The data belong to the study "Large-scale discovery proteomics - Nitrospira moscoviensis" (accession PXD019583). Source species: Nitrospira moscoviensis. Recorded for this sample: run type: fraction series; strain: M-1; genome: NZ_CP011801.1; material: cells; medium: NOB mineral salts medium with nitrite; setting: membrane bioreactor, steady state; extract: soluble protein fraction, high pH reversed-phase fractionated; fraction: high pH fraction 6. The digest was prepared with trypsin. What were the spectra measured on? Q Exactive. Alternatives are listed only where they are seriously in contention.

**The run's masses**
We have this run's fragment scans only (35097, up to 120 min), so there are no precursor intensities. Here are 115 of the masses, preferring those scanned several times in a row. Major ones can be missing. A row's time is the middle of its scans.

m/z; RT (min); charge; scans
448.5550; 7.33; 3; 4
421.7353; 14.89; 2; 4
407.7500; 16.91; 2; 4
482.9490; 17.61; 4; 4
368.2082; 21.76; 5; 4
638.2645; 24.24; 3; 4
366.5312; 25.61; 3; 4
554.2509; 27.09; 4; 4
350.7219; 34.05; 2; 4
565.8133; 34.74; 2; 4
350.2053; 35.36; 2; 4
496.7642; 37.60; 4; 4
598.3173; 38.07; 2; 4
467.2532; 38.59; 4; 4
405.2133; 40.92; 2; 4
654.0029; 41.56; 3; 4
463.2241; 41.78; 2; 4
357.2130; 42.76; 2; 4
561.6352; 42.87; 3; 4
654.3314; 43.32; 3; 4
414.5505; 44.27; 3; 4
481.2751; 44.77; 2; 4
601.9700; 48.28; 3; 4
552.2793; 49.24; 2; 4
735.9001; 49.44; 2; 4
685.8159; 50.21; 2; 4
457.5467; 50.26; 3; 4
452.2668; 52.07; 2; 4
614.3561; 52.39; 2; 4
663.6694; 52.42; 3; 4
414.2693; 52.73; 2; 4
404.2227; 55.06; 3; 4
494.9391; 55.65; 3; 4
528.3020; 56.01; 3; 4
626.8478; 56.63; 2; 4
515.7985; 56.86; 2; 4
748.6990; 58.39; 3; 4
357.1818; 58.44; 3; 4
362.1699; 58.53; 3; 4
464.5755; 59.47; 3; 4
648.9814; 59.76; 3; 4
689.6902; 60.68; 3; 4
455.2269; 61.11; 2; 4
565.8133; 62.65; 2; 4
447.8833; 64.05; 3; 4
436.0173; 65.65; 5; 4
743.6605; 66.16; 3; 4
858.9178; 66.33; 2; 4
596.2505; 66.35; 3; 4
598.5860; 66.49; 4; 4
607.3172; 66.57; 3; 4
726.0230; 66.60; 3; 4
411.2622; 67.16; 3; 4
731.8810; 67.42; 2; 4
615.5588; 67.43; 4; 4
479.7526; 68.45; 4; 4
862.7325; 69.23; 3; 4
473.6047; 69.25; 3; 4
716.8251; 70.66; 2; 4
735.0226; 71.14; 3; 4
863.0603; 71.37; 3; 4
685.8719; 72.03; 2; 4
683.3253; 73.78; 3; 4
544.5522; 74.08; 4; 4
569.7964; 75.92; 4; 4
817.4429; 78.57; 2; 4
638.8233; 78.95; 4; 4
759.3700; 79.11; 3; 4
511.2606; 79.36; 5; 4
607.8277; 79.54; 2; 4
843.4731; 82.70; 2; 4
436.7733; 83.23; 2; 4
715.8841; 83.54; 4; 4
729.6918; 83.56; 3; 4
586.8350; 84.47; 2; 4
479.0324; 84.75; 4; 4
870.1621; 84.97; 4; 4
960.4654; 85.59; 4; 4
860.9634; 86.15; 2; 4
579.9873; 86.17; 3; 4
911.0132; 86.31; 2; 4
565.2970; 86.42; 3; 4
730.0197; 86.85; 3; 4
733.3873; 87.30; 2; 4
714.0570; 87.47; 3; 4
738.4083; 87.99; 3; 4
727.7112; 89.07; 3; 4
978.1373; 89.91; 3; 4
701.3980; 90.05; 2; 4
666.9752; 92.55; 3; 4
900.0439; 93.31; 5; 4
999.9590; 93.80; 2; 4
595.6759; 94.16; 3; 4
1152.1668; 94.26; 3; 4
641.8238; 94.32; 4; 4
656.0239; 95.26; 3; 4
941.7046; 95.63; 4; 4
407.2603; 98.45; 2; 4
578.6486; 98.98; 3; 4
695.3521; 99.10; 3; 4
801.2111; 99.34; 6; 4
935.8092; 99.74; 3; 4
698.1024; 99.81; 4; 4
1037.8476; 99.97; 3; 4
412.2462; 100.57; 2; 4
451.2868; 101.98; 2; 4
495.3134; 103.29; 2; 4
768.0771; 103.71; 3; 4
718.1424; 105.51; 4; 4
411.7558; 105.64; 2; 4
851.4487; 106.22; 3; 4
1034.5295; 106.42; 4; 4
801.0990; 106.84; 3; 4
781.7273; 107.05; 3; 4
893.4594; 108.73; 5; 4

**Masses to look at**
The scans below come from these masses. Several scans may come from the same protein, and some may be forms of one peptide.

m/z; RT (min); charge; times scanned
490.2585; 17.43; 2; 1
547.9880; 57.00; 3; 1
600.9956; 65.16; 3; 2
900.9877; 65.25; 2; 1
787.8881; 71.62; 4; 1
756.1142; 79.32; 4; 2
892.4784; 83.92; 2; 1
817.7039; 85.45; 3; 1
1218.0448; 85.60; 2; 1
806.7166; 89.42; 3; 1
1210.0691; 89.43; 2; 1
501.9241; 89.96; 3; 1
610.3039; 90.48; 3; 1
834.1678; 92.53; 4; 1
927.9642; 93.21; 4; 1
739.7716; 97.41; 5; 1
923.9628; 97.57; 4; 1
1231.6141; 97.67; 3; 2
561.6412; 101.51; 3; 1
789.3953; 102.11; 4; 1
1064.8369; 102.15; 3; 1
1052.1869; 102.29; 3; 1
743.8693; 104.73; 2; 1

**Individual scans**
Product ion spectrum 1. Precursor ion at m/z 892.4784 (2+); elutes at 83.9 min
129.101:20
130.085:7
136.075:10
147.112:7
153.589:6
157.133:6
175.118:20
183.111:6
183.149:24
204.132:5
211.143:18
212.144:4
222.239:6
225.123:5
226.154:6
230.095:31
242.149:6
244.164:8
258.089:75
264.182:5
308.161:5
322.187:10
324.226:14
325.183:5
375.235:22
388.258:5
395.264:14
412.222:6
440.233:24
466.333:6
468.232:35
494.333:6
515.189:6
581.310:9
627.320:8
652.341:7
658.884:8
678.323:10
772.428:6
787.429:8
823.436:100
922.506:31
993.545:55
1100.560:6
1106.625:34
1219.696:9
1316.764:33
Assigned peaks:
y1 +R: 175.118
y3 +SL: 375.235
y5 +HD: 627.320
y7 +PV: 823.436
y8 +V: 922.506
y9 +A: 993.545
y10 +L: 1106.625
y11 +L: 1219.696
y12 +P: 1316.764
y12++: 658.884
y14++ +PC[Carbamidomethyl]: 787.429
b3 +[Gln->pyro-Glu]-QVP: 308.161
b6 +C[Carbamidomethyl]PL: 678.323
a2: 183.111
int PL-CO: 183.149
int PL: 211.143
int PC[Carbamidomethyl]-CO: 230.095
int PC[Carbamidomethyl]: 258.089
int PLL: 324.226
int PLLA: 395.264
int PLLAV: 494.333
int PC[Carbamidomethyl]PLL: 581.310
int PC[Carbamidomethyl]PLLA: 652.341
Call: [Gln->pyro-Glu]-QVPC[Carbamidomethyl]PLLAVPVHDSLR
ID confidence: 99%
From: Putative Universal stress protein (NITMOv2_2991, A0A0K2GEL7)

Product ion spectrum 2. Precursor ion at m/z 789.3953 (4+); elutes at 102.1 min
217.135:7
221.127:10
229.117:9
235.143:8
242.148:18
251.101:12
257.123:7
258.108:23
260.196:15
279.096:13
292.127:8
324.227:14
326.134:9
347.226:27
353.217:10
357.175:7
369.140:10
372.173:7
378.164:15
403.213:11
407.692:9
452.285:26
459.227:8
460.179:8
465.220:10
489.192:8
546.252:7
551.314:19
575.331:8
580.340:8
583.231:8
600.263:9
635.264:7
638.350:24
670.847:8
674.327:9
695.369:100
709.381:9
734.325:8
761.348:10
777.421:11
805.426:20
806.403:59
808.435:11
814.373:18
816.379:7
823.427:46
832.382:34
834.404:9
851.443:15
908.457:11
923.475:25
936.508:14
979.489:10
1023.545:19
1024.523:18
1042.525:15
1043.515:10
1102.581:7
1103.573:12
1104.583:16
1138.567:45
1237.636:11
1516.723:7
Assigned peaks:
y2 +IK: 260.196
y3 +S: 347.226
y5 +GF: 551.314
y6 +S: 638.350
y7 +G: 695.369
y8 +Q: 823.427
y9 +L: 936.508
y10 +S: 1023.545
y11 +D: 1138.567
y12 +V: 1237.636
b4: 459.227
b5 +S: 546.252
b7 +QS: 761.348
b8 +A: 832.382
b10 +PL: 1042.525
y8-H2O: 805.426
y8-NH3: 806.403
y8-H2O++: 403.213
b8-H2O: 814.373
b10-H2O: 1024.523
int EV: 229.117
int LQ: 242.148
int DY-CO: 251.101
int QGA: 257.123
int GAE: 258.108
int DY: 279.096
int SGF: 292.127
int PLL: 324.227
int GAEV: 357.175
int VDY: 378.164
int PLLQ: 452.285
int PLLQGA: 580.340
Call: VIMDSQSAPLLQGAEVDYVDSLQGSGFSIK
ID confidence: 99%
From: Iron-sulfur cluster insertion protein ErpA 2 (erpA, A0A0K2GHP6)

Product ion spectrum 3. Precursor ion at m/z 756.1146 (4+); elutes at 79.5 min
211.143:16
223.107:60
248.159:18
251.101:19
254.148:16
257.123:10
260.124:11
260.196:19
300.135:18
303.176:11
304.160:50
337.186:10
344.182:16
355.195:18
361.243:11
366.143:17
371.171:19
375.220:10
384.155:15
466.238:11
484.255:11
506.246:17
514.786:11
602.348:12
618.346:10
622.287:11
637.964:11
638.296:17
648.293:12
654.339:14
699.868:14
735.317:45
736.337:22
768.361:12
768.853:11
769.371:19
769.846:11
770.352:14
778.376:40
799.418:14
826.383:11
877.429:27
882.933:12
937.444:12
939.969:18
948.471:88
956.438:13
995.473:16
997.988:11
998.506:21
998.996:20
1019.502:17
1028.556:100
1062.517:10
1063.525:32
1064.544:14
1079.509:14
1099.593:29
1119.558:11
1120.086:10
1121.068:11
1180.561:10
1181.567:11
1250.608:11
Assigned peaks:
y2 +TK: 248.159
y3 +I: 361.243
y5 +QE: 618.346
y6 +C[Carbamidomethyl]: 778.376
y7 +V: 877.429
y8 +A: 948.471
y9 +M: 1079.509
y10 +T: 1180.561
y17++: 997.988
y18++ +M: 1063.525
y19++ +L: 1120.086
b3 +TAS: 260.124
y8-NH3++: 466.238
y9-NH3: 1062.517
y16-NH3++: 939.969
int TEL: 344.182
int PHRD: 506.246
y10 isotope: 1181.567
Call: TASYETELMVPHRDPITMAVC[Carbamidomethyl]QEITK as its M+1 isotope
ID confidence: 90%
From: DUF6754 domain-containing protein (NITMOv2_3300, A0A0K2GFG0)

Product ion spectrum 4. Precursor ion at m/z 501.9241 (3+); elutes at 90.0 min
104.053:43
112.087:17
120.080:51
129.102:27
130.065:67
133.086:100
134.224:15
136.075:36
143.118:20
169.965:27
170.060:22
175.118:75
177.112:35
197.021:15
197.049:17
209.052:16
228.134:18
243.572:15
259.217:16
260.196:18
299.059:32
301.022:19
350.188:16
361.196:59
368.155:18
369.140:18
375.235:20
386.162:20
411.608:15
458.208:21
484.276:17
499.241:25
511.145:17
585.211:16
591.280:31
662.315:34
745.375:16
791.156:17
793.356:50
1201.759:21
Assigned peaks:
y1 +R: 175.118
y2 +W: 361.196
y4 +TE: 591.280
y5 +A: 662.315
y6 +M: 793.356
b4: 386.162
b5 +L: 499.241
b4-H2O: 368.155
b4-NH3: 369.140
immonium M: 104.053
immonium R-NH3: 112.087
Call: QAADLIVMATEWR
ID confidence: 99%
From: Putative Universal stress protein (NITMOv2_2991, A0A0K2GEL7)

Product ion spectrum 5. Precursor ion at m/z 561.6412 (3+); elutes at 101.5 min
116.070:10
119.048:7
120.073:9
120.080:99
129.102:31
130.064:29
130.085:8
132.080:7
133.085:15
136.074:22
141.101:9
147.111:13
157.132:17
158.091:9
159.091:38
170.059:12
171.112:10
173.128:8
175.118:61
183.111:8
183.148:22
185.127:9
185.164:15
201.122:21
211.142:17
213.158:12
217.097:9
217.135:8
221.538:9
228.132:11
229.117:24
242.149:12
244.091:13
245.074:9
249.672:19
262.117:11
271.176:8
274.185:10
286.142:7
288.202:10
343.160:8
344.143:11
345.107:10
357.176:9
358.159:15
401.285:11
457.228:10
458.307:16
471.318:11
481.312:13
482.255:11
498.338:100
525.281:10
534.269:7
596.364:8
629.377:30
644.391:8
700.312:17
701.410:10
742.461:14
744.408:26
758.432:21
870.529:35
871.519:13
Assigned peaks:
y1 +R: 175.118
y2 +L: 288.202
y3 +L: 401.285
y4 +P: 498.338
y4++: 249.672
y5 +M: 629.377
y6 +L: 742.461
b2 +LD: 229.117
b3 +E: 358.159
b4 +V: 457.228
b6 +QD: 700.312
y1-NH3: 158.091
y2-NH3: 271.176
y4-NH3: 481.312
a2: 201.122
int IGA: 242.149
int VQD: 343.160
int DEV: 344.143
int EVQ: 357.176
Call: LDEVQDIGALMPLLR
ID confidence: 99%
From: 2-methylcitrate dehydratase (prpD, A0A0K2G6A2)

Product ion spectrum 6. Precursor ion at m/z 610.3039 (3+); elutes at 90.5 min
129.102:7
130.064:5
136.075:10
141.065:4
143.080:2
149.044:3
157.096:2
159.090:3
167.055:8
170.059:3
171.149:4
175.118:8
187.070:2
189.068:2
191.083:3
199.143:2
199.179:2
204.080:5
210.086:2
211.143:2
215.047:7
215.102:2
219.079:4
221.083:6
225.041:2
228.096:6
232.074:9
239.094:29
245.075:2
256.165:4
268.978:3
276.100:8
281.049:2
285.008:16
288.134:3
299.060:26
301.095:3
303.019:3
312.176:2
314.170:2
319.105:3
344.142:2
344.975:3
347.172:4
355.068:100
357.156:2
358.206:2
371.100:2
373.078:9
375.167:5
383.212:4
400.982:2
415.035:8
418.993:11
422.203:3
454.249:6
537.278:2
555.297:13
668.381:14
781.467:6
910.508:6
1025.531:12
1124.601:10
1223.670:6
Assigned peaks:
y1 +R: 175.118
y2 +H: 312.176
y3 +A: 383.212
y4 +A: 454.249
y5 +T: 555.297
y6 +L: 668.381
y7 +I: 781.467
y8 +E: 910.508
y9 +D: 1025.531
y10 +V: 1124.601
y11 +V: 1223.670
b2 +AC[Carbamidomethyl]: 232.074
b3 +S: 319.105
b3-H2O: 301.095
a2: 204.080
int GVV: 256.165
int SMG: 276.100
int MGV: 288.134
int VVD: 314.170
int VDE: 344.142
int SMGV: 375.167
Call: AC[Carbamidomethyl]SMGVVVDEILTAAHR
ID confidence: 99%
From: Putative Universal stress protein (NITMOv2_2991, A0A0K2GEL7)

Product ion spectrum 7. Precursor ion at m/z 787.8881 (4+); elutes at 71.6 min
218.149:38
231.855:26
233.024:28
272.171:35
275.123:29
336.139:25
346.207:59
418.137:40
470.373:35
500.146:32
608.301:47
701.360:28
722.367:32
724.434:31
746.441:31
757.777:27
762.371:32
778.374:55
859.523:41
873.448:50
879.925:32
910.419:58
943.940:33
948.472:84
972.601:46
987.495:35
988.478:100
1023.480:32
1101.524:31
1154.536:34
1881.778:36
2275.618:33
Assigned peaks:
y6: 778.374
y8 +AV: 948.472
b8: 910.419
b9 +L: 1023.480
b10 +M: 1154.536
b15++: 879.925
int C[Carbamidomethyl]QE: 418.137
Call: KTASYETELMVPHRDPITMAVC[Carbamidomethyl]QEITK
ID confidence: 60%
From: DUF6754 domain-containing protein (NITMOv2_3300, A0A0K2GFG0), if the peptide is right

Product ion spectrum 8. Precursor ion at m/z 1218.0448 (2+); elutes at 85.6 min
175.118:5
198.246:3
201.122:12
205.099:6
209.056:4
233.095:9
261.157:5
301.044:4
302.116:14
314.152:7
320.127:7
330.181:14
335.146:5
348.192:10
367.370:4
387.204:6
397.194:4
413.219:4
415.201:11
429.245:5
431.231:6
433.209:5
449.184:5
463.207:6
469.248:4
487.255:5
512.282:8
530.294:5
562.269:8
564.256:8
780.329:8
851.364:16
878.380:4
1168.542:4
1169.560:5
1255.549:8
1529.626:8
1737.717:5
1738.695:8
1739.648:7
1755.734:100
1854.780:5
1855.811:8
Assigned peaks:
y1 +R: 175.118
y2 +C[Carbamidomethyl]: 335.146
y4 +GA: 463.207
y5 +T: 564.256
y7 +SE: 780.329
y8 +A: 851.364
y11 +GFI: 1168.542
y12 +S: 1255.549
y14 +NC[Carbamidomethyl]: 1529.626
y16 +PE: 1755.734
y16++: 878.380
y17 +V: 1854.780
b2 +TM: 233.095
b3 +S: 320.127
b4 +L: 433.209
y16-H2O: 1737.717
y16-NH3: 1738.695
b3-H2O: 302.116
b4-H2O: 415.201
b5-H2O: 562.269
a2: 205.099
int SL: 201.122
int LF: 261.157
int SLF-H2O: 330.181
int SLF: 348.192
Call: TMSLFVPENC[Carbamidomethyl]SGFIASETGAC[Carbamidomethyl]R as its M+1 isotope
ID confidence: 99%
From: Putative Universal stress protein (NITMOv2_2991, A0A0K2GEL7)

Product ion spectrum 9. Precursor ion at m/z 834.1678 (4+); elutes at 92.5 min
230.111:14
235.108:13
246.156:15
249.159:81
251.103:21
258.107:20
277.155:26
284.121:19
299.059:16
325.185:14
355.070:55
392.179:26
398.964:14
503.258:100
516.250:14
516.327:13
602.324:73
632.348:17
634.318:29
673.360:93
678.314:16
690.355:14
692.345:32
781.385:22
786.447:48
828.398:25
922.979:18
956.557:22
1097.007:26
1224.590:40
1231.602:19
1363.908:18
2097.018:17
Assigned peaks:
y2 +AR: 246.156
y5 +GEA: 503.258
y6 +V: 602.324
y7 +A: 673.360
y8 +L: 786.447
y10 +AV: 956.557
b2 +YL: 277.155
b3 +D: 392.179
a2: 249.159
int GEA: 258.107
Call: YLDFNDTYLAKEPAHPSDNIAAVLAVGEAAR as its M+2 isotope
ID confidence: 55%
Other candidates: YLDFNDTYLAKEPAHPSDN[Deamidated]IAAVLAVGEAAR as its M+1 isotope - 20%; YLDFN[Deamidated]DTYLAKEPAHPSDNIAAVLAVGEAAR as its M+1 isotope - 15%
From: 2-methylcitrate dehydratase (prpD, A0A0K2G6A2)

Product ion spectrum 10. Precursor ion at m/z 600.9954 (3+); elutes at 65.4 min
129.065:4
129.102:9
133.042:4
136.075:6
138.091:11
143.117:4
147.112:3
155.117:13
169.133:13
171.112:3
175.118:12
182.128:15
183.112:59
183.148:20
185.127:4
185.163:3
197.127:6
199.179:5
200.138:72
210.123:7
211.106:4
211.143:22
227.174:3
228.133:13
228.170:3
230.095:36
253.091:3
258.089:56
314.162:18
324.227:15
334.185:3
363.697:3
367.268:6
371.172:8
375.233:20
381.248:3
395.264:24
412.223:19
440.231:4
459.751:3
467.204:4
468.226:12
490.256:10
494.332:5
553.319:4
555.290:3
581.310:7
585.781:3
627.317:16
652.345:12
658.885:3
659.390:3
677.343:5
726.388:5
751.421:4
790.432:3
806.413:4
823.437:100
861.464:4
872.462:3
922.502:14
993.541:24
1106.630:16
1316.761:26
Against scan 1, the neutral mass is about 17.02 Da heavier. Shared peaks include that scan's y3, y5, y7, y8, y9, y10, y12 and y12++.
Assigned peaks:
y1 +R: 175.118
y3 +SL: 375.233
y4 +D: 490.256
y5 +H: 627.317
y5++: 314.162
y6 +V: 726.388
y6++: 363.697
y7 +P: 823.437
y7++: 412.223
y8 +V: 922.502
y9 +A: 993.541
y10 +L: 1106.630
y12 +PL: 1316.761
y12++: 658.885
b2 +QV: 228.133
y7-NH3: 806.413
b2-H2O: 210.123
b2-NH3: 211.106
b4-H2O: 467.204
b6-H2O: 677.343
b7-H2O: 790.432
b8-H2O: 861.464
a2: 200.138
int AV-CO: 143.117
int VP-CO: 169.133
int AV: 171.112
int PL-CO: 183.148
int LA: 185.127
int VP: 197.127
int LL-CO: 199.179
int PL: 211.143
int LL: 227.174
int PC[Carbamidomethyl]-CO: 230.095
int HD: 253.091
int PC[Carbamidomethyl]: 258.089
int PLL: 324.227
int PVH: 334.185
int C[Carbamidomethyl]PL: 371.172
int LAVP: 381.248
int PLLA: 395.264
int PC[Carbamidomethyl]PL: 468.226
int PLLAV: 494.332
int PC[Carbamidomethyl]PLL: 581.310
int PC[Carbamidomethyl]PLLA: 652.345
immonium C(cam): 133.042
y12++ isotope: 659.390
Call: QVPC[Carbamidomethyl]PLLAVPVHDSLR
ID confidence: 99%
From: Putative Universal stress protein (NITMOv2_2991, A0A0K2GEL7)

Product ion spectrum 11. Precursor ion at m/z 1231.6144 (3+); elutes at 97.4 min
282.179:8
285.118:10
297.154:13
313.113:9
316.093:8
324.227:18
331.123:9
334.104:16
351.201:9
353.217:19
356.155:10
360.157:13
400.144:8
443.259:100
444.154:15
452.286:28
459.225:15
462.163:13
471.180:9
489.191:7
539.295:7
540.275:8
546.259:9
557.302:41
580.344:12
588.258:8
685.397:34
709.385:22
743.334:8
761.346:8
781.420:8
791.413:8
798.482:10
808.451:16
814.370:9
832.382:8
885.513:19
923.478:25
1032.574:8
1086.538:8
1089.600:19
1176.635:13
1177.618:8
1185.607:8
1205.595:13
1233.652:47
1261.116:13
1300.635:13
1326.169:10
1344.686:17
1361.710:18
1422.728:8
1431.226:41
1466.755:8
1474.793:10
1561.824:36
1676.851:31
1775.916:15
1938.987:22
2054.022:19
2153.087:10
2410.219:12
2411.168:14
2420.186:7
Relative to scan 2, the neutral mass is about 538.27 Da heavier. Shared peaks include that scan's b4, b5, b7 and b8. Moved by the same mass: scan 2's y2 to 798.482 (y7 here), y3 to 885.513 (y8 here), y5 to 1089.600 (y10 here), y6 to 1176.635 (y11 here), y7 to 1233.652 (y12 here).
Assigned peaks:
y4: 443.259
y5 +N: 557.302
y6 +K: 685.397
y7 +I: 798.482
y8 +S: 885.513
y9 +F: 1032.574
y10 +G: 1089.600
y11 +S: 1176.635
y12 +G: 1233.652
y13 +Q: 1361.710
y14 +L: 1474.793
y15 +S: 1561.824
y15++: 781.420
y16 +D: 1676.851
y17 +V: 1775.916
y18 +Y: 1938.987
y19 +D: 2054.022
y20 +V: 2153.087
y23++ +GAE: 1205.595
y25++ +LQ: 1326.169
y27++ +PL: 1431.226
y28++ +A: 1466.755
b4: 459.225
b5 +S: 546.259
b7 +QS: 761.346
b8 +A: 832.382
y5-NH3: 540.275
y13-NH3: 1344.686
y24-NH3++: 1261.116
y27-NH3++: 1422.728
b7-H2O: 743.334
b8-H2O: 814.370
int APL: 282.179
int PQA: 297.154
int DSQ-H2O: 313.113
int MDS-H2O: 316.093
int PLL: 324.227
int DSQ: 331.123
int MDS: 334.104
int IMD: 360.157
int PLLQ: 452.286
int MDSQ: 462.163
int PLLQGA: 580.344
Call: VIMDSQSAPLLQGAEVDYVDSLQGSGFSIKNPQAK
ID confidence: 99%
From: Iron-sulfur cluster insertion protein ErpA 2 (erpA, A0A0K2GHP6)

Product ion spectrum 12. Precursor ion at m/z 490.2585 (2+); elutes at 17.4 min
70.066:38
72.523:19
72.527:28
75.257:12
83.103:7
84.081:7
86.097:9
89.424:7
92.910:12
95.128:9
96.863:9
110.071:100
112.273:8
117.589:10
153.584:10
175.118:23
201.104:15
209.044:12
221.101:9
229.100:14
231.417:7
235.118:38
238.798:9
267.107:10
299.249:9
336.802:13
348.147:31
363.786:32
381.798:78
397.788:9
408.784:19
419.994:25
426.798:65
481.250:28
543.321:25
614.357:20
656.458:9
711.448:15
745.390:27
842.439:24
Assigned peaks:
y1 +R: 175.118
y5: 543.321
y6 +A: 614.357
y7 +M: 745.390
y8 +P: 842.439
b2 +HP: 235.118
b3-H2O: 348.147
p-H2O++: 481.250
int PM-CO: 201.104
int PM: 229.100
immonium P: 70.066
immonium L/I: 86.097
immonium H: 110.071
Call: HPMAPALSR
ID confidence: 99%
From: Putative Universal stress protein (NITMOv2_2991, A0A0K2GEL7)

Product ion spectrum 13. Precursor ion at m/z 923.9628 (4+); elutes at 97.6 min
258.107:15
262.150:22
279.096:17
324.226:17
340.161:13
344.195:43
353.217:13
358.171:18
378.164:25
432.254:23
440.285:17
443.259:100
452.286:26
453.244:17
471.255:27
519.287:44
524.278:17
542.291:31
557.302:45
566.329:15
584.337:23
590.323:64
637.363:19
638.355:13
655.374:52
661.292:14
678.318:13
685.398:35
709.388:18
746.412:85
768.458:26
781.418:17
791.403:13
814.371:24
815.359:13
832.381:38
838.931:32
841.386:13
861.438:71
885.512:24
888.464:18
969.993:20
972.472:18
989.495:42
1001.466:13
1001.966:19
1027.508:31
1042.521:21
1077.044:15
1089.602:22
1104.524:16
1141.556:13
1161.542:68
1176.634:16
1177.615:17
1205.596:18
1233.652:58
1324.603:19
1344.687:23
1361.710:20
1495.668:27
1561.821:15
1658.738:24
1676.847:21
The same neutral mass as scan 11, in a different charge state and at about the same time. Recurring here: that scan's y10, y11, y12, y13, y15, y15++, y16 and y23++.
Assigned peaks:
y4: 443.259
y5 +N: 557.302
y6 +K: 685.398
y8 +SI: 885.512
y10 +GF: 1089.602
y11 +S: 1176.634
y12 +G: 1233.652
y13 +Q: 1361.710
y15 +SL: 1561.821
y15++: 781.418
y16 +D: 1676.847
y16++: 838.931
y17++ +V: 888.464
y18++ +Y: 969.993
y19++ +D: 1027.508
y20++ +V: 1077.044
y21++ +E: 1141.556
y23++ +GA: 1205.596
b3 +VIM: 344.195
b8: 832.381
b10 +PL: 1042.521
y13-NH3: 1344.687
b8-H2O: 814.371
b8-NH3: 815.359
int GAE: 258.107
int PLL: 324.226
int NPQ: 340.161
int VDY: 378.164
int PLLQ: 452.286
Call: VIMDSQSAPLLQGAEVDYVDSLQGSGFSIKNPQAK
ID confidence: 99%
From: Iron-sulfur cluster insertion protein ErpA 2 (erpA, A0A0K2GHP6)

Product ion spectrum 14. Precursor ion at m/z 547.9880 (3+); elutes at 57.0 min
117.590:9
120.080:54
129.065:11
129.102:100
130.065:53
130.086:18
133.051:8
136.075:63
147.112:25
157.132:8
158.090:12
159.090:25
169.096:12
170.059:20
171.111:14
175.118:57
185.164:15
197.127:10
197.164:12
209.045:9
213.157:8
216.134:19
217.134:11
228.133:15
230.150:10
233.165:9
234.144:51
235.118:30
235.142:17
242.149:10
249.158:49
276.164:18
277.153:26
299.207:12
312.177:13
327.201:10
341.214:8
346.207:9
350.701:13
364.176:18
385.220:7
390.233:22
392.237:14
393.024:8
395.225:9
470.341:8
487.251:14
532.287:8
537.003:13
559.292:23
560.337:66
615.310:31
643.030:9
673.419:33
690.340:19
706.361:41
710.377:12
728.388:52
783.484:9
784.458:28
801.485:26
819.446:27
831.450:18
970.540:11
Assigned peaks:
y1 +K: 147.112
y2 +S: 234.144
y4 +GV: 390.233
y6 +GL: 560.337
y7 +L: 673.419
y8 +Q: 801.485
b2 +GA: 129.065
b5 +TKE: 487.251
b6 +Q: 615.310
b7 +L: 728.388
y1-H2O: 129.102
y1-NH3: 130.086
y2-H2O: 216.134
y8-NH3: 784.458
y8-H2O++: 392.237
b7-H2O: 710.377
int GLG: 228.133
int GLGV: 327.201
int LGLG: 341.214
Call: GATKEQLLQLGLGVSK
ID confidence: 99%
From: Putative Universal stress protein (NITMOv2_2991, A0A0K2GEL7)

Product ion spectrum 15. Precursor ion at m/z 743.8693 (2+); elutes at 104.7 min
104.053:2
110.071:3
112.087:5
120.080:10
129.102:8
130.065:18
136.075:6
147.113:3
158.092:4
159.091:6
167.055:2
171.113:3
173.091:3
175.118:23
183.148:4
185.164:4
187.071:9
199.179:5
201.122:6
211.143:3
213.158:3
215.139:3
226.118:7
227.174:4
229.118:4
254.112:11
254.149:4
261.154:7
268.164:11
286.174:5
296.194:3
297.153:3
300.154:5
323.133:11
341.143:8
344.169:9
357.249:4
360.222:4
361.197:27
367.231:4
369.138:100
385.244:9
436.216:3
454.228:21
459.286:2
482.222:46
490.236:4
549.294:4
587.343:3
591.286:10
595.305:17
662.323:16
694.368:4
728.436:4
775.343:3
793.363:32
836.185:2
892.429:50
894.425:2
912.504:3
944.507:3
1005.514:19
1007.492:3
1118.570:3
Relative to scan 4, this peptide measures about 17.03 Da lighter. Recurring here: that scan's y1, y2, y4, y5 and y6. Moved by the same mass: scan 4's b4 to 369.138, b5 to 482.222.
Assigned peaks:
y1 +R: 175.118
y2 +W: 361.197
y3 +E: 490.236
y4 +T: 591.286
y5 +A: 662.323
y6 +M: 793.363
y7 +V: 892.429
y8 +I: 1005.514
b3 +[Gln->pyro-Glu]-QAA: 254.112
b4 +D: 369.138
b5 +L: 482.222
b6 +I: 595.305
b7 +V: 694.368
y1-NH3: 158.092
y2-NH3: 344.169
a3: 226.118
a4: 341.143
a5: 454.228
int AT: 173.091
int IV-CO: 185.164
int AD: 187.071
int LI-CO: 199.179
int DL-CO: 201.122
int IV: 213.158
int LI: 227.174
int DL: 229.118
int ADL: 300.154
immonium M: 104.053
immonium R-NH3: 112.087
immonium W: 159.091
Call: [Gln->pyro-Glu]-QAADLIVMATEWR
ID confidence: 99%
From: Putative Universal stress protein (NITMOv2_2991, A0A0K2GEL7)

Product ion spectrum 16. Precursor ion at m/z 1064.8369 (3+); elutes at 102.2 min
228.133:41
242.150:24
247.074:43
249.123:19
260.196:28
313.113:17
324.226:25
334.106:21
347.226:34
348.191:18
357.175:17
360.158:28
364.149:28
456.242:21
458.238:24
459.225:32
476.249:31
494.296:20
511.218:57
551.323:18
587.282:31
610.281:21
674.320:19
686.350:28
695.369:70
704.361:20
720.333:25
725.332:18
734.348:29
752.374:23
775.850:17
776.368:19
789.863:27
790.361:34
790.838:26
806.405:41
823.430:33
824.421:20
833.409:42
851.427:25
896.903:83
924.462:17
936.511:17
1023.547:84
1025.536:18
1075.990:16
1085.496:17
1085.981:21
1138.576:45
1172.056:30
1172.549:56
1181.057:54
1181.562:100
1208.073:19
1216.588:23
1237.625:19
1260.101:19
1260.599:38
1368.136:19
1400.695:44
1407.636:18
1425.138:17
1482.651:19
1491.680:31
Compared with scan 2, the neutral mass is about 37.94 Da heavier. Shared peaks include that scan's y3, y5, y7, y8, y9, y10, y11 and y12.
Assigned peaks:
y2 +IK: 260.196
y3 +S: 347.226
y4 +F: 494.296
y5 +G: 551.323
y7 +GS: 695.369
y7++: 348.191
y8 +Q: 823.430
y9 +L: 936.511
y10 +S: 1023.547
y11 +D: 1138.576
y12 +V: 1237.625
y13 +Y: 1400.695
y20++: 1075.990
y22++ +PL: 1181.057
y23++ +A: 1216.588
y24++ +S: 1260.101
y27++ +DSQ: 1425.138
b4: 459.225
b6 +SQ: 674.320
y8-NH3: 806.405
y22-H2O++: 1172.056
y22-NH3++: 1172.549
y23-NH3++: 1208.073
int PLL: 324.226
int MDS: 334.106
int IMD: 360.158
y22++ isotope: 1181.562
y24++ isotope: 1260.599
Call: VIMDSQSAPLLQGAEVDYVDSLQGSGFSIK plus a calcium ion in place of two protons (+37.947 Da), site not determined
ID confidence: 90%
From: Iron-sulfur cluster insertion protein ErpA 2 (erpA, A0A0K2GHP6)

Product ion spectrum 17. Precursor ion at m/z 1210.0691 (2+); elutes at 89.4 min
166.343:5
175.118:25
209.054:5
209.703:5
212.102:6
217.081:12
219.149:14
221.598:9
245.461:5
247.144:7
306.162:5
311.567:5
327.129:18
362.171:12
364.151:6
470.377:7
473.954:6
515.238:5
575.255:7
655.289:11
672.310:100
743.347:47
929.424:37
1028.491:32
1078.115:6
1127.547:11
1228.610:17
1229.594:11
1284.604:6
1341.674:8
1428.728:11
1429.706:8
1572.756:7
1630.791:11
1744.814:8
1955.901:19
Assigned peaks:
y1 +R: 175.118
y5: 575.255
y6 +P: 672.310
y7 +A: 743.347
y8 +W: 929.424
y9 +V: 1028.491
y10 +V: 1127.547
y11 +T: 1228.610
y12 +L: 1341.674
y13 +S: 1428.728
y15 +GS: 1572.756
y17 +DG: 1744.814
y19 +PN: 1955.901
b2 +VF: 247.144
b3 +D: 362.171
y6-NH3: 655.289
a2: 219.149
int PN: 212.102
int DT: 217.081
int PND: 327.129
int FDT: 364.151
Call: VFDTPNDGGSSLTVVWAPGPMDR as its M+1 isotope
ID confidence: 99%
From: DUF6754 domain-containing protein (NITMOv2_3300, A0A0K2GFG0)

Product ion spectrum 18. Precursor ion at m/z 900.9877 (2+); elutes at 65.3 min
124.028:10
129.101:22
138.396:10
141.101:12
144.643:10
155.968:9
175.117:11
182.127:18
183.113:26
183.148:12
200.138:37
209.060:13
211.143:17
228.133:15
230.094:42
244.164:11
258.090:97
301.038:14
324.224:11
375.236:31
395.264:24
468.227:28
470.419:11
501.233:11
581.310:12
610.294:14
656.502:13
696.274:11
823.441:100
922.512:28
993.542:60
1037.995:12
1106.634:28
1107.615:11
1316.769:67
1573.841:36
Same neutral mass as scan 10, in a different charge state and at about the same time. Recurring here: that scan's b2, y1, y3, y7, y8, y9, y10 and y12.
Assigned peaks:
y1 +R: 175.117
y3 +SL: 375.236
y7: 823.441
y8 +V: 922.512
y9 +A: 993.542
y10 +L: 1106.634
y12 +PL: 1316.769
y14 +PC[Carbamidomethyl]: 1573.841
b2 +QV: 228.133
y5-NH3: 610.294
a2: 200.138
int PL-CO: 183.148
int PL: 211.143
int PC[Carbamidomethyl]-CO: 230.094
int PC[Carbamidomethyl]: 258.090
int PLLA: 395.264
int PC[Carbamidomethyl]PL: 468.227
int PC[Carbamidomethyl]PLL: 581.310
Call: QVPC[Carbamidomethyl]PLLAVPVHDSLR
ID confidence: 99%
From: Putative Universal stress protein (NITMOv2_2991, A0A0K2GEL7)

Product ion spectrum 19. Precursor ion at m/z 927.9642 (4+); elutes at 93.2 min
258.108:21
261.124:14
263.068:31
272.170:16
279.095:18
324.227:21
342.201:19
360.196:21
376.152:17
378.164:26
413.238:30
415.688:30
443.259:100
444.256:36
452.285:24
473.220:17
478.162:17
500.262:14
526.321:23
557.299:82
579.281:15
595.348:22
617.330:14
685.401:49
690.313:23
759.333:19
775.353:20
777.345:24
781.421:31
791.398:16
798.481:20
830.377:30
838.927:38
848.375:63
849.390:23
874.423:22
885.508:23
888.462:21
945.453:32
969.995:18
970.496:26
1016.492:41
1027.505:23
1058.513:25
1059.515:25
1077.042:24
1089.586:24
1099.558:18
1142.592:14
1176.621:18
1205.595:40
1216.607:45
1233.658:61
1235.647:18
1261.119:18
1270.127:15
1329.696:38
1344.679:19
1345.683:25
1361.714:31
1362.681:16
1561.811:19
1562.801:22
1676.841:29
Relative to scan 13, the neutral mass is about 16.01 Da heavier. Recurring here: that scan's y15++, y16, y16++, y17++, y18++, y19++, y20++ and y23++. Moved by the same mass: scan 13's b3 to 360.196, b8 to 848.375, b10 to 1058.513.
Assigned peaks:
y4: 443.259
y5 +N: 557.299
y6 +K: 685.401
y7 +I: 798.481
y8 +S: 885.508
y10 +GF: 1089.586
y11 +S: 1176.621
y12 +G: 1233.658
y12++: 617.330
y13 +Q: 1361.714
y15 +SL: 1561.811
y15++: 781.421
y16 +D: 1676.841
y16++: 838.927
y17++ +V: 888.462
y18++ +Y: 969.995
y19++ +D: 1027.505
y20++ +V: 1077.042
y23++ +GAE: 1205.595
b3 +VIM[Oxidation]: 360.196
b6 +DSQ: 690.313
b7 +S: 777.345
b8 +A: 848.375
b10 +PL: 1058.513
y13-NH3: 1344.679
y24-NH3++: 1261.119
b7-H2O: 759.333
b8-H2O: 830.377
int GAE: 258.108
int IM[Oxidation]: 261.124
int M[Oxidation]D: 263.068
int DY: 279.095
int PLL: 324.227
int IM[Oxidation]D: 376.152
int VDY: 378.164
int PLLQ: 452.285
int M[Oxidation]DSQ: 478.162
y18++ isotope: 970.496
b10 isotope: 1059.515
y13-NH3 isotope: 1345.683
Call: VIM[Oxidation]DSQSAPLLQGAEVDYVDSLQGSGFSIKNPQAK
ID confidence: 99%
From: Iron-sulfur cluster insertion protein ErpA 2 (erpA, A0A0K2GHP6)

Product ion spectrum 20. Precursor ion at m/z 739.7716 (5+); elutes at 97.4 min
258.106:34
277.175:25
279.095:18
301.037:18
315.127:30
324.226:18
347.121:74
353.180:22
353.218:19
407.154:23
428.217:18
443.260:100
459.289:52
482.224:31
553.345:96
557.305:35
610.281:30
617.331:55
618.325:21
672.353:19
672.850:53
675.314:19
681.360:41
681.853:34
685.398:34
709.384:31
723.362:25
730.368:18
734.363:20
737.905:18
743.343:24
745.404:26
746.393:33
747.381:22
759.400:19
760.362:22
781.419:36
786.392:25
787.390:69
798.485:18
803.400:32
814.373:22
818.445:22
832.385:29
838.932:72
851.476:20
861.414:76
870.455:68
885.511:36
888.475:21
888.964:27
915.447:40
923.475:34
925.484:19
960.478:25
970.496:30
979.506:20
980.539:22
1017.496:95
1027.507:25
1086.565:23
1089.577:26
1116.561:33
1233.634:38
Assigned peaks:
y4: 443.260
y5 +N: 557.305
y6 +K: 685.398
y7 +I: 798.485
y8 +S: 885.511
y12++: 617.331
y13++ +Q: 681.360
y14++ +L: 737.905
y15++ +S: 781.419
y16++ +D: 838.932
y17++ +V: 888.475
y19++ +DY: 1027.507
b8: 832.385
y13-H2O++: 672.353
y13-NH3++: 672.850
b7-H2O: 743.343
b8-H2O: 814.373
int GAE: 258.106
int PLL: 324.226
Call: VIMDSQSAPLLQGAEVDYVDSLQGSGFSIKNPQAK as its M+2 isotope
ID confidence: 80%
Other candidates: VIMDSQSAPLLQ[Deamidated]GAEVDYVDSLQGSGFSIKNPQAK as its M+1 isotope - 5%
From: Iron-sulfur cluster insertion protein ErpA 2 (erpA, A0A0K2GHP6)

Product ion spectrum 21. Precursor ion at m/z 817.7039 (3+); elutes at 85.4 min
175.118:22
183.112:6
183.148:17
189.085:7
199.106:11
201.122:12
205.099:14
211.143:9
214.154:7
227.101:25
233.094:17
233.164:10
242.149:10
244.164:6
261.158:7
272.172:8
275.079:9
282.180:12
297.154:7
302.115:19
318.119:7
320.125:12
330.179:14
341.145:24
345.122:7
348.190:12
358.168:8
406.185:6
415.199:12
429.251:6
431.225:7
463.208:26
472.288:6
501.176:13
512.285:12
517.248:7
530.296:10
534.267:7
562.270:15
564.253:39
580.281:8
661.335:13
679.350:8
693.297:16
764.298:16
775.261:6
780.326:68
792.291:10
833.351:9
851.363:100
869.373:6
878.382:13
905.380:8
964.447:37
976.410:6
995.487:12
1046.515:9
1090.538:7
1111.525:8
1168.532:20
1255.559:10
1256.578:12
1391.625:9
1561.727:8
Assigned peaks:
y1 +R: 175.118
y3 +AC[Carbamidomethyl]: 406.185
y4 +G: 463.208
y5 +T: 564.253
y6 +E: 693.297
y7 +S: 780.326
y8 +A: 851.363
y9 +I: 964.447
y10 +F: 1111.525
y11 +G: 1168.532
y12 +S: 1255.559
b2 +TM: 233.094
b3 +S: 320.125
b5 +LF: 580.281
b6 +V: 679.350
y2-NH3: 318.119
y8-H2O: 833.351
b3-H2O: 302.115
b4-H2O: 415.199
b5-H2O: 562.270
b6-H2O: 661.335
a2: 205.099
int SL-H2O: 183.112
int SL: 201.122
int LF-CO: 233.164
int LF: 261.158
int NC[Carbamidomethyl]: 275.079
int SLF-H2O: 330.179
int SLF: 348.190
Call: TMSLFVP[Oxidation]ENC[Carbamidomethyl]SGFIASETGAC[Carbamidomethyl]R as its M+1 isotope
ID confidence: 90%
From: Putative Universal stress protein (NITMOv2_2991, A0A0K2GEL7)

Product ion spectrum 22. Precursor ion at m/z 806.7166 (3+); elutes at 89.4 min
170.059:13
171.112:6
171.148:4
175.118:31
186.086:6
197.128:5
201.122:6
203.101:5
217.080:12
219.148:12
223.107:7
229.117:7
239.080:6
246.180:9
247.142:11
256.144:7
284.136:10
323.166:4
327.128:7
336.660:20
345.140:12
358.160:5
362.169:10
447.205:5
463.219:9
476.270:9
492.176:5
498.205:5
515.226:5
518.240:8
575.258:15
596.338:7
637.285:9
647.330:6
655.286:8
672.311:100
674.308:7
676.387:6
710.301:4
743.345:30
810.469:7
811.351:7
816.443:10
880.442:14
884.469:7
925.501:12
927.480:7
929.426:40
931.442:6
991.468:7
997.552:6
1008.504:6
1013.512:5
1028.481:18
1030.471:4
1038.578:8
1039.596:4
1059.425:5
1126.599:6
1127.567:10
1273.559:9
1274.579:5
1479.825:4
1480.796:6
Assigned peaks:
y1 +R: 175.118
y4 +PMD: 518.240
y5 +G: 575.258
y6 +P: 672.311
y6++: 336.660
y7 +A: 743.345
y8 +W: 929.426
y9 +V: 1028.481
y10 +V: 1127.567
b2 +VF: 247.142
b3 +D: 362.169
b4 +T: 463.219
b6 +PN: 674.308
y6-NH3: 655.286
b11-H2O: 1059.425
b13-H2O: 1273.559
a2: 219.148
int SL: 201.122
int DT: 217.080
int PND: 327.128
Call: VFDTPNDGGSSLTVVWAPGPMDR
ID confidence: 99%
From: DUF6754 domain-containing protein (NITMOv2_3300, A0A0K2GFG0)

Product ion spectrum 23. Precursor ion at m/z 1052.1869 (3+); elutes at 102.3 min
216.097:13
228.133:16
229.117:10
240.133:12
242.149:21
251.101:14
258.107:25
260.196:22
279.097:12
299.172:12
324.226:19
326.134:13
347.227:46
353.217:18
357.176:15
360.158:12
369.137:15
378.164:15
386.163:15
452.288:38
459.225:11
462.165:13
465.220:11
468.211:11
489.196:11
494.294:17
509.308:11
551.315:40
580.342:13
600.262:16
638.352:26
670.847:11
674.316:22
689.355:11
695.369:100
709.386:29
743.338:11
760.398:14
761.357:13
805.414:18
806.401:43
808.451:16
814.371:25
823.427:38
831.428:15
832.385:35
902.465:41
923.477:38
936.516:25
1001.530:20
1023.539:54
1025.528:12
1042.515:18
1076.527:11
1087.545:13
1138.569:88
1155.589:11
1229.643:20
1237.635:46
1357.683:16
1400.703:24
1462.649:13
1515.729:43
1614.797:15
The same neutral mass as scan 2, at another charge and at about the same time. The peaks in common include that scan's y5, y6, y7, y8, y9, y10, y11 and y12.
Assigned peaks:
y2 +IK: 260.196
y3 +S: 347.227
y4 +F: 494.294
y5 +G: 551.315
y6 +S: 638.352
y7 +G: 695.369
y8 +Q: 823.427
y9 +L: 936.516
y10 +S: 1023.539
y11 +D: 1138.569
y12 +V: 1237.635
y13 +Y: 1400.703
y14 +D: 1515.729
y15 +V: 1614.797
b4: 459.225
b6 +SQ: 674.316
b7 +S: 761.357
b8 +A: 832.385
b10 +PL: 1042.515
b11 +L: 1155.589
y8-H2O: 805.414
y8-NH3: 806.401
b7-H2O: 743.338
b8-H2O: 814.371
int SQ: 216.097
int EV: 229.117
int LQ: 242.149
int DY-CO: 251.101
int GAE: 258.107
int DY: 279.097
int LQG: 299.172
int PLL: 324.226
int GAEV: 357.176
int IMD: 360.158
int VDY: 378.164
int QGAE: 386.163
int PLLQ: 452.288
int MDSQ: 462.165
int PLLQG: 509.308
int PLLQGA: 580.342
Call: VIMDSQSAPLLQGAEVDYVDSLQGSGFSIK
ID confidence: 99%
From: Iron-sulfur cluster insertion protein ErpA 2 (erpA, A0A0K2GHP6)

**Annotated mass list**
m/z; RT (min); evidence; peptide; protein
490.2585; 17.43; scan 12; HPMAPALSR; Putative Universal stress protein (A0A0K2GEL7)
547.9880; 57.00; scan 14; GATKEQLLQLGLGVSK; Putative Universal stress protein (A0A0K2GEL7)
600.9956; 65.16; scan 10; QVPC[Carbamidomethyl]PLLAVPVHDSLR; Putative Universal stress protein (A0A0K2GEL7)
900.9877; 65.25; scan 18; QVPC[Carbamidomethyl]PLLAVPVHDSLR; Putative Universal stress protein (A0A0K2GEL7)
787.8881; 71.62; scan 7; KTASYETELMVPHRDPITMAVC[Carbamidomethyl]QEITK (uncertain); DUF6754 domain-containing protein (A0A0K2GFG0), if the peptide is right
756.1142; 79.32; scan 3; TASYETELMVPHRDPITMAVC[Carbamidomethyl]QEITK as its M+1 isotope; DUF6754 domain-containing protein (A0A0K2GFG0)
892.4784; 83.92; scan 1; [Gln->pyro-Glu]-QVPC[Carbamidomethyl]PLLAVPVHDSLR; Putative Universal stress protein (A0A0K2GEL7)
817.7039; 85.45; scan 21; TMSLFVP[Oxidation]ENC[Carbamidomethyl]SGFIASETGAC[Carbamidomethyl]R as its M+1 isotope; Putative Universal stress protein (A0A0K2GEL7)
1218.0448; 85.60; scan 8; TMSLFVPENC[Carbamidomethyl]SGFIASETGAC[Carbamidomethyl]R as its M+1 isotope; Putative Universal stress protein (A0A0K2GEL7)
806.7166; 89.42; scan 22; VFDTPNDGGSSLTVVWAPGPMDR; DUF6754 domain-containing protein (A0A0K2GFG0)
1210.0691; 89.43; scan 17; VFDTPNDGGSSLTVVWAPGPMDR as its M+1 isotope; DUF6754 domain-containing protein (A0A0K2GFG0)
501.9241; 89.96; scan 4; QAADLIVMATEWR; Putative Universal stress protein (A0A0K2GEL7)
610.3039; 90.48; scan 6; AC[Carbamidomethyl]SMGVVVDEILTAAHR; Putative Universal stress protein (A0A0K2GEL7)
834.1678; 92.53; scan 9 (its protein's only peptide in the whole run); YLDFNDTYLAKEPAHPSDNIAAVLAVGEAAR as its M+2 isotope (uncertain); prpD (rests on one peptide)
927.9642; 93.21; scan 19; VIM[Oxidation]DSQSAPLLQGAEVDYVDSLQGSGFSIKNPQAK; erpA
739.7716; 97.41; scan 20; VIMDSQSAPLLQGAEVDYVDSLQGSGFSIKNPQAK as its M+2 isotope (uncertain); erpA
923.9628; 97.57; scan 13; VIMDSQSAPLLQGAEVDYVDSLQGSGFSIKNPQAK; erpA
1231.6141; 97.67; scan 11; VIMDSQSAPLLQGAEVDYVDSLQGSGFSIKNPQAK; erpA
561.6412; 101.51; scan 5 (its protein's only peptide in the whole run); LDEVQDIGALMPLLR; prpD (rests on one peptide)
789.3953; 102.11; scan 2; VIMDSQSAPLLQGAEVDYVDSLQGSGFSIK; erpA
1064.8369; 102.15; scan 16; VIMDSQSAPLLQGAEVDYVDSLQGSGFSIK, carrying a calcium ion in place of two protons (+37.947 Da) at an undetermined site; erpA
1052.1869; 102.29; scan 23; VIMDSQSAPLLQGAEVDYVDSLQGSGFSIK; erpA
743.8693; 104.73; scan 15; [Gln->pyro-Glu]-QAADLIVMATEWR; Putative Universal stress protein (A0A0K2GEL7)

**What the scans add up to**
- Scans 1, 4, 6, 8, 10, 12, 14, 15, 18 and 21: 6 peptides of Putative Universal stress protein (NITMOv2_2991, A0A0K2GEL7). These scans cover residues 76-91, 131-139, 143-164, 226-255 and 273-288 of its 296 residues.
- Scans 2, 11, 13, 16, 19, 20 and 23: 2 peptides of Iron-sulfur cluster insertion protein ErpA 2 (erpA, A0A0K2GHP6). These scans cover residues 61-95 of its 106 residues.
- Scans 3, 17 and 22: 2 peptides of DUF6754 domain-containing protein (NITMOv2_3300, A0A0K2GFG0). These scans cover residues 35-57 and 235-260 of its 413 residues. Scan 7 may belong here too.
- Scans 5 and 9: 2 peptides of 2-methylcitrate dehydratase (prpD, A0A0K2G6A2). These scans cover residues 86-116 and 452-466 of its 475 residues.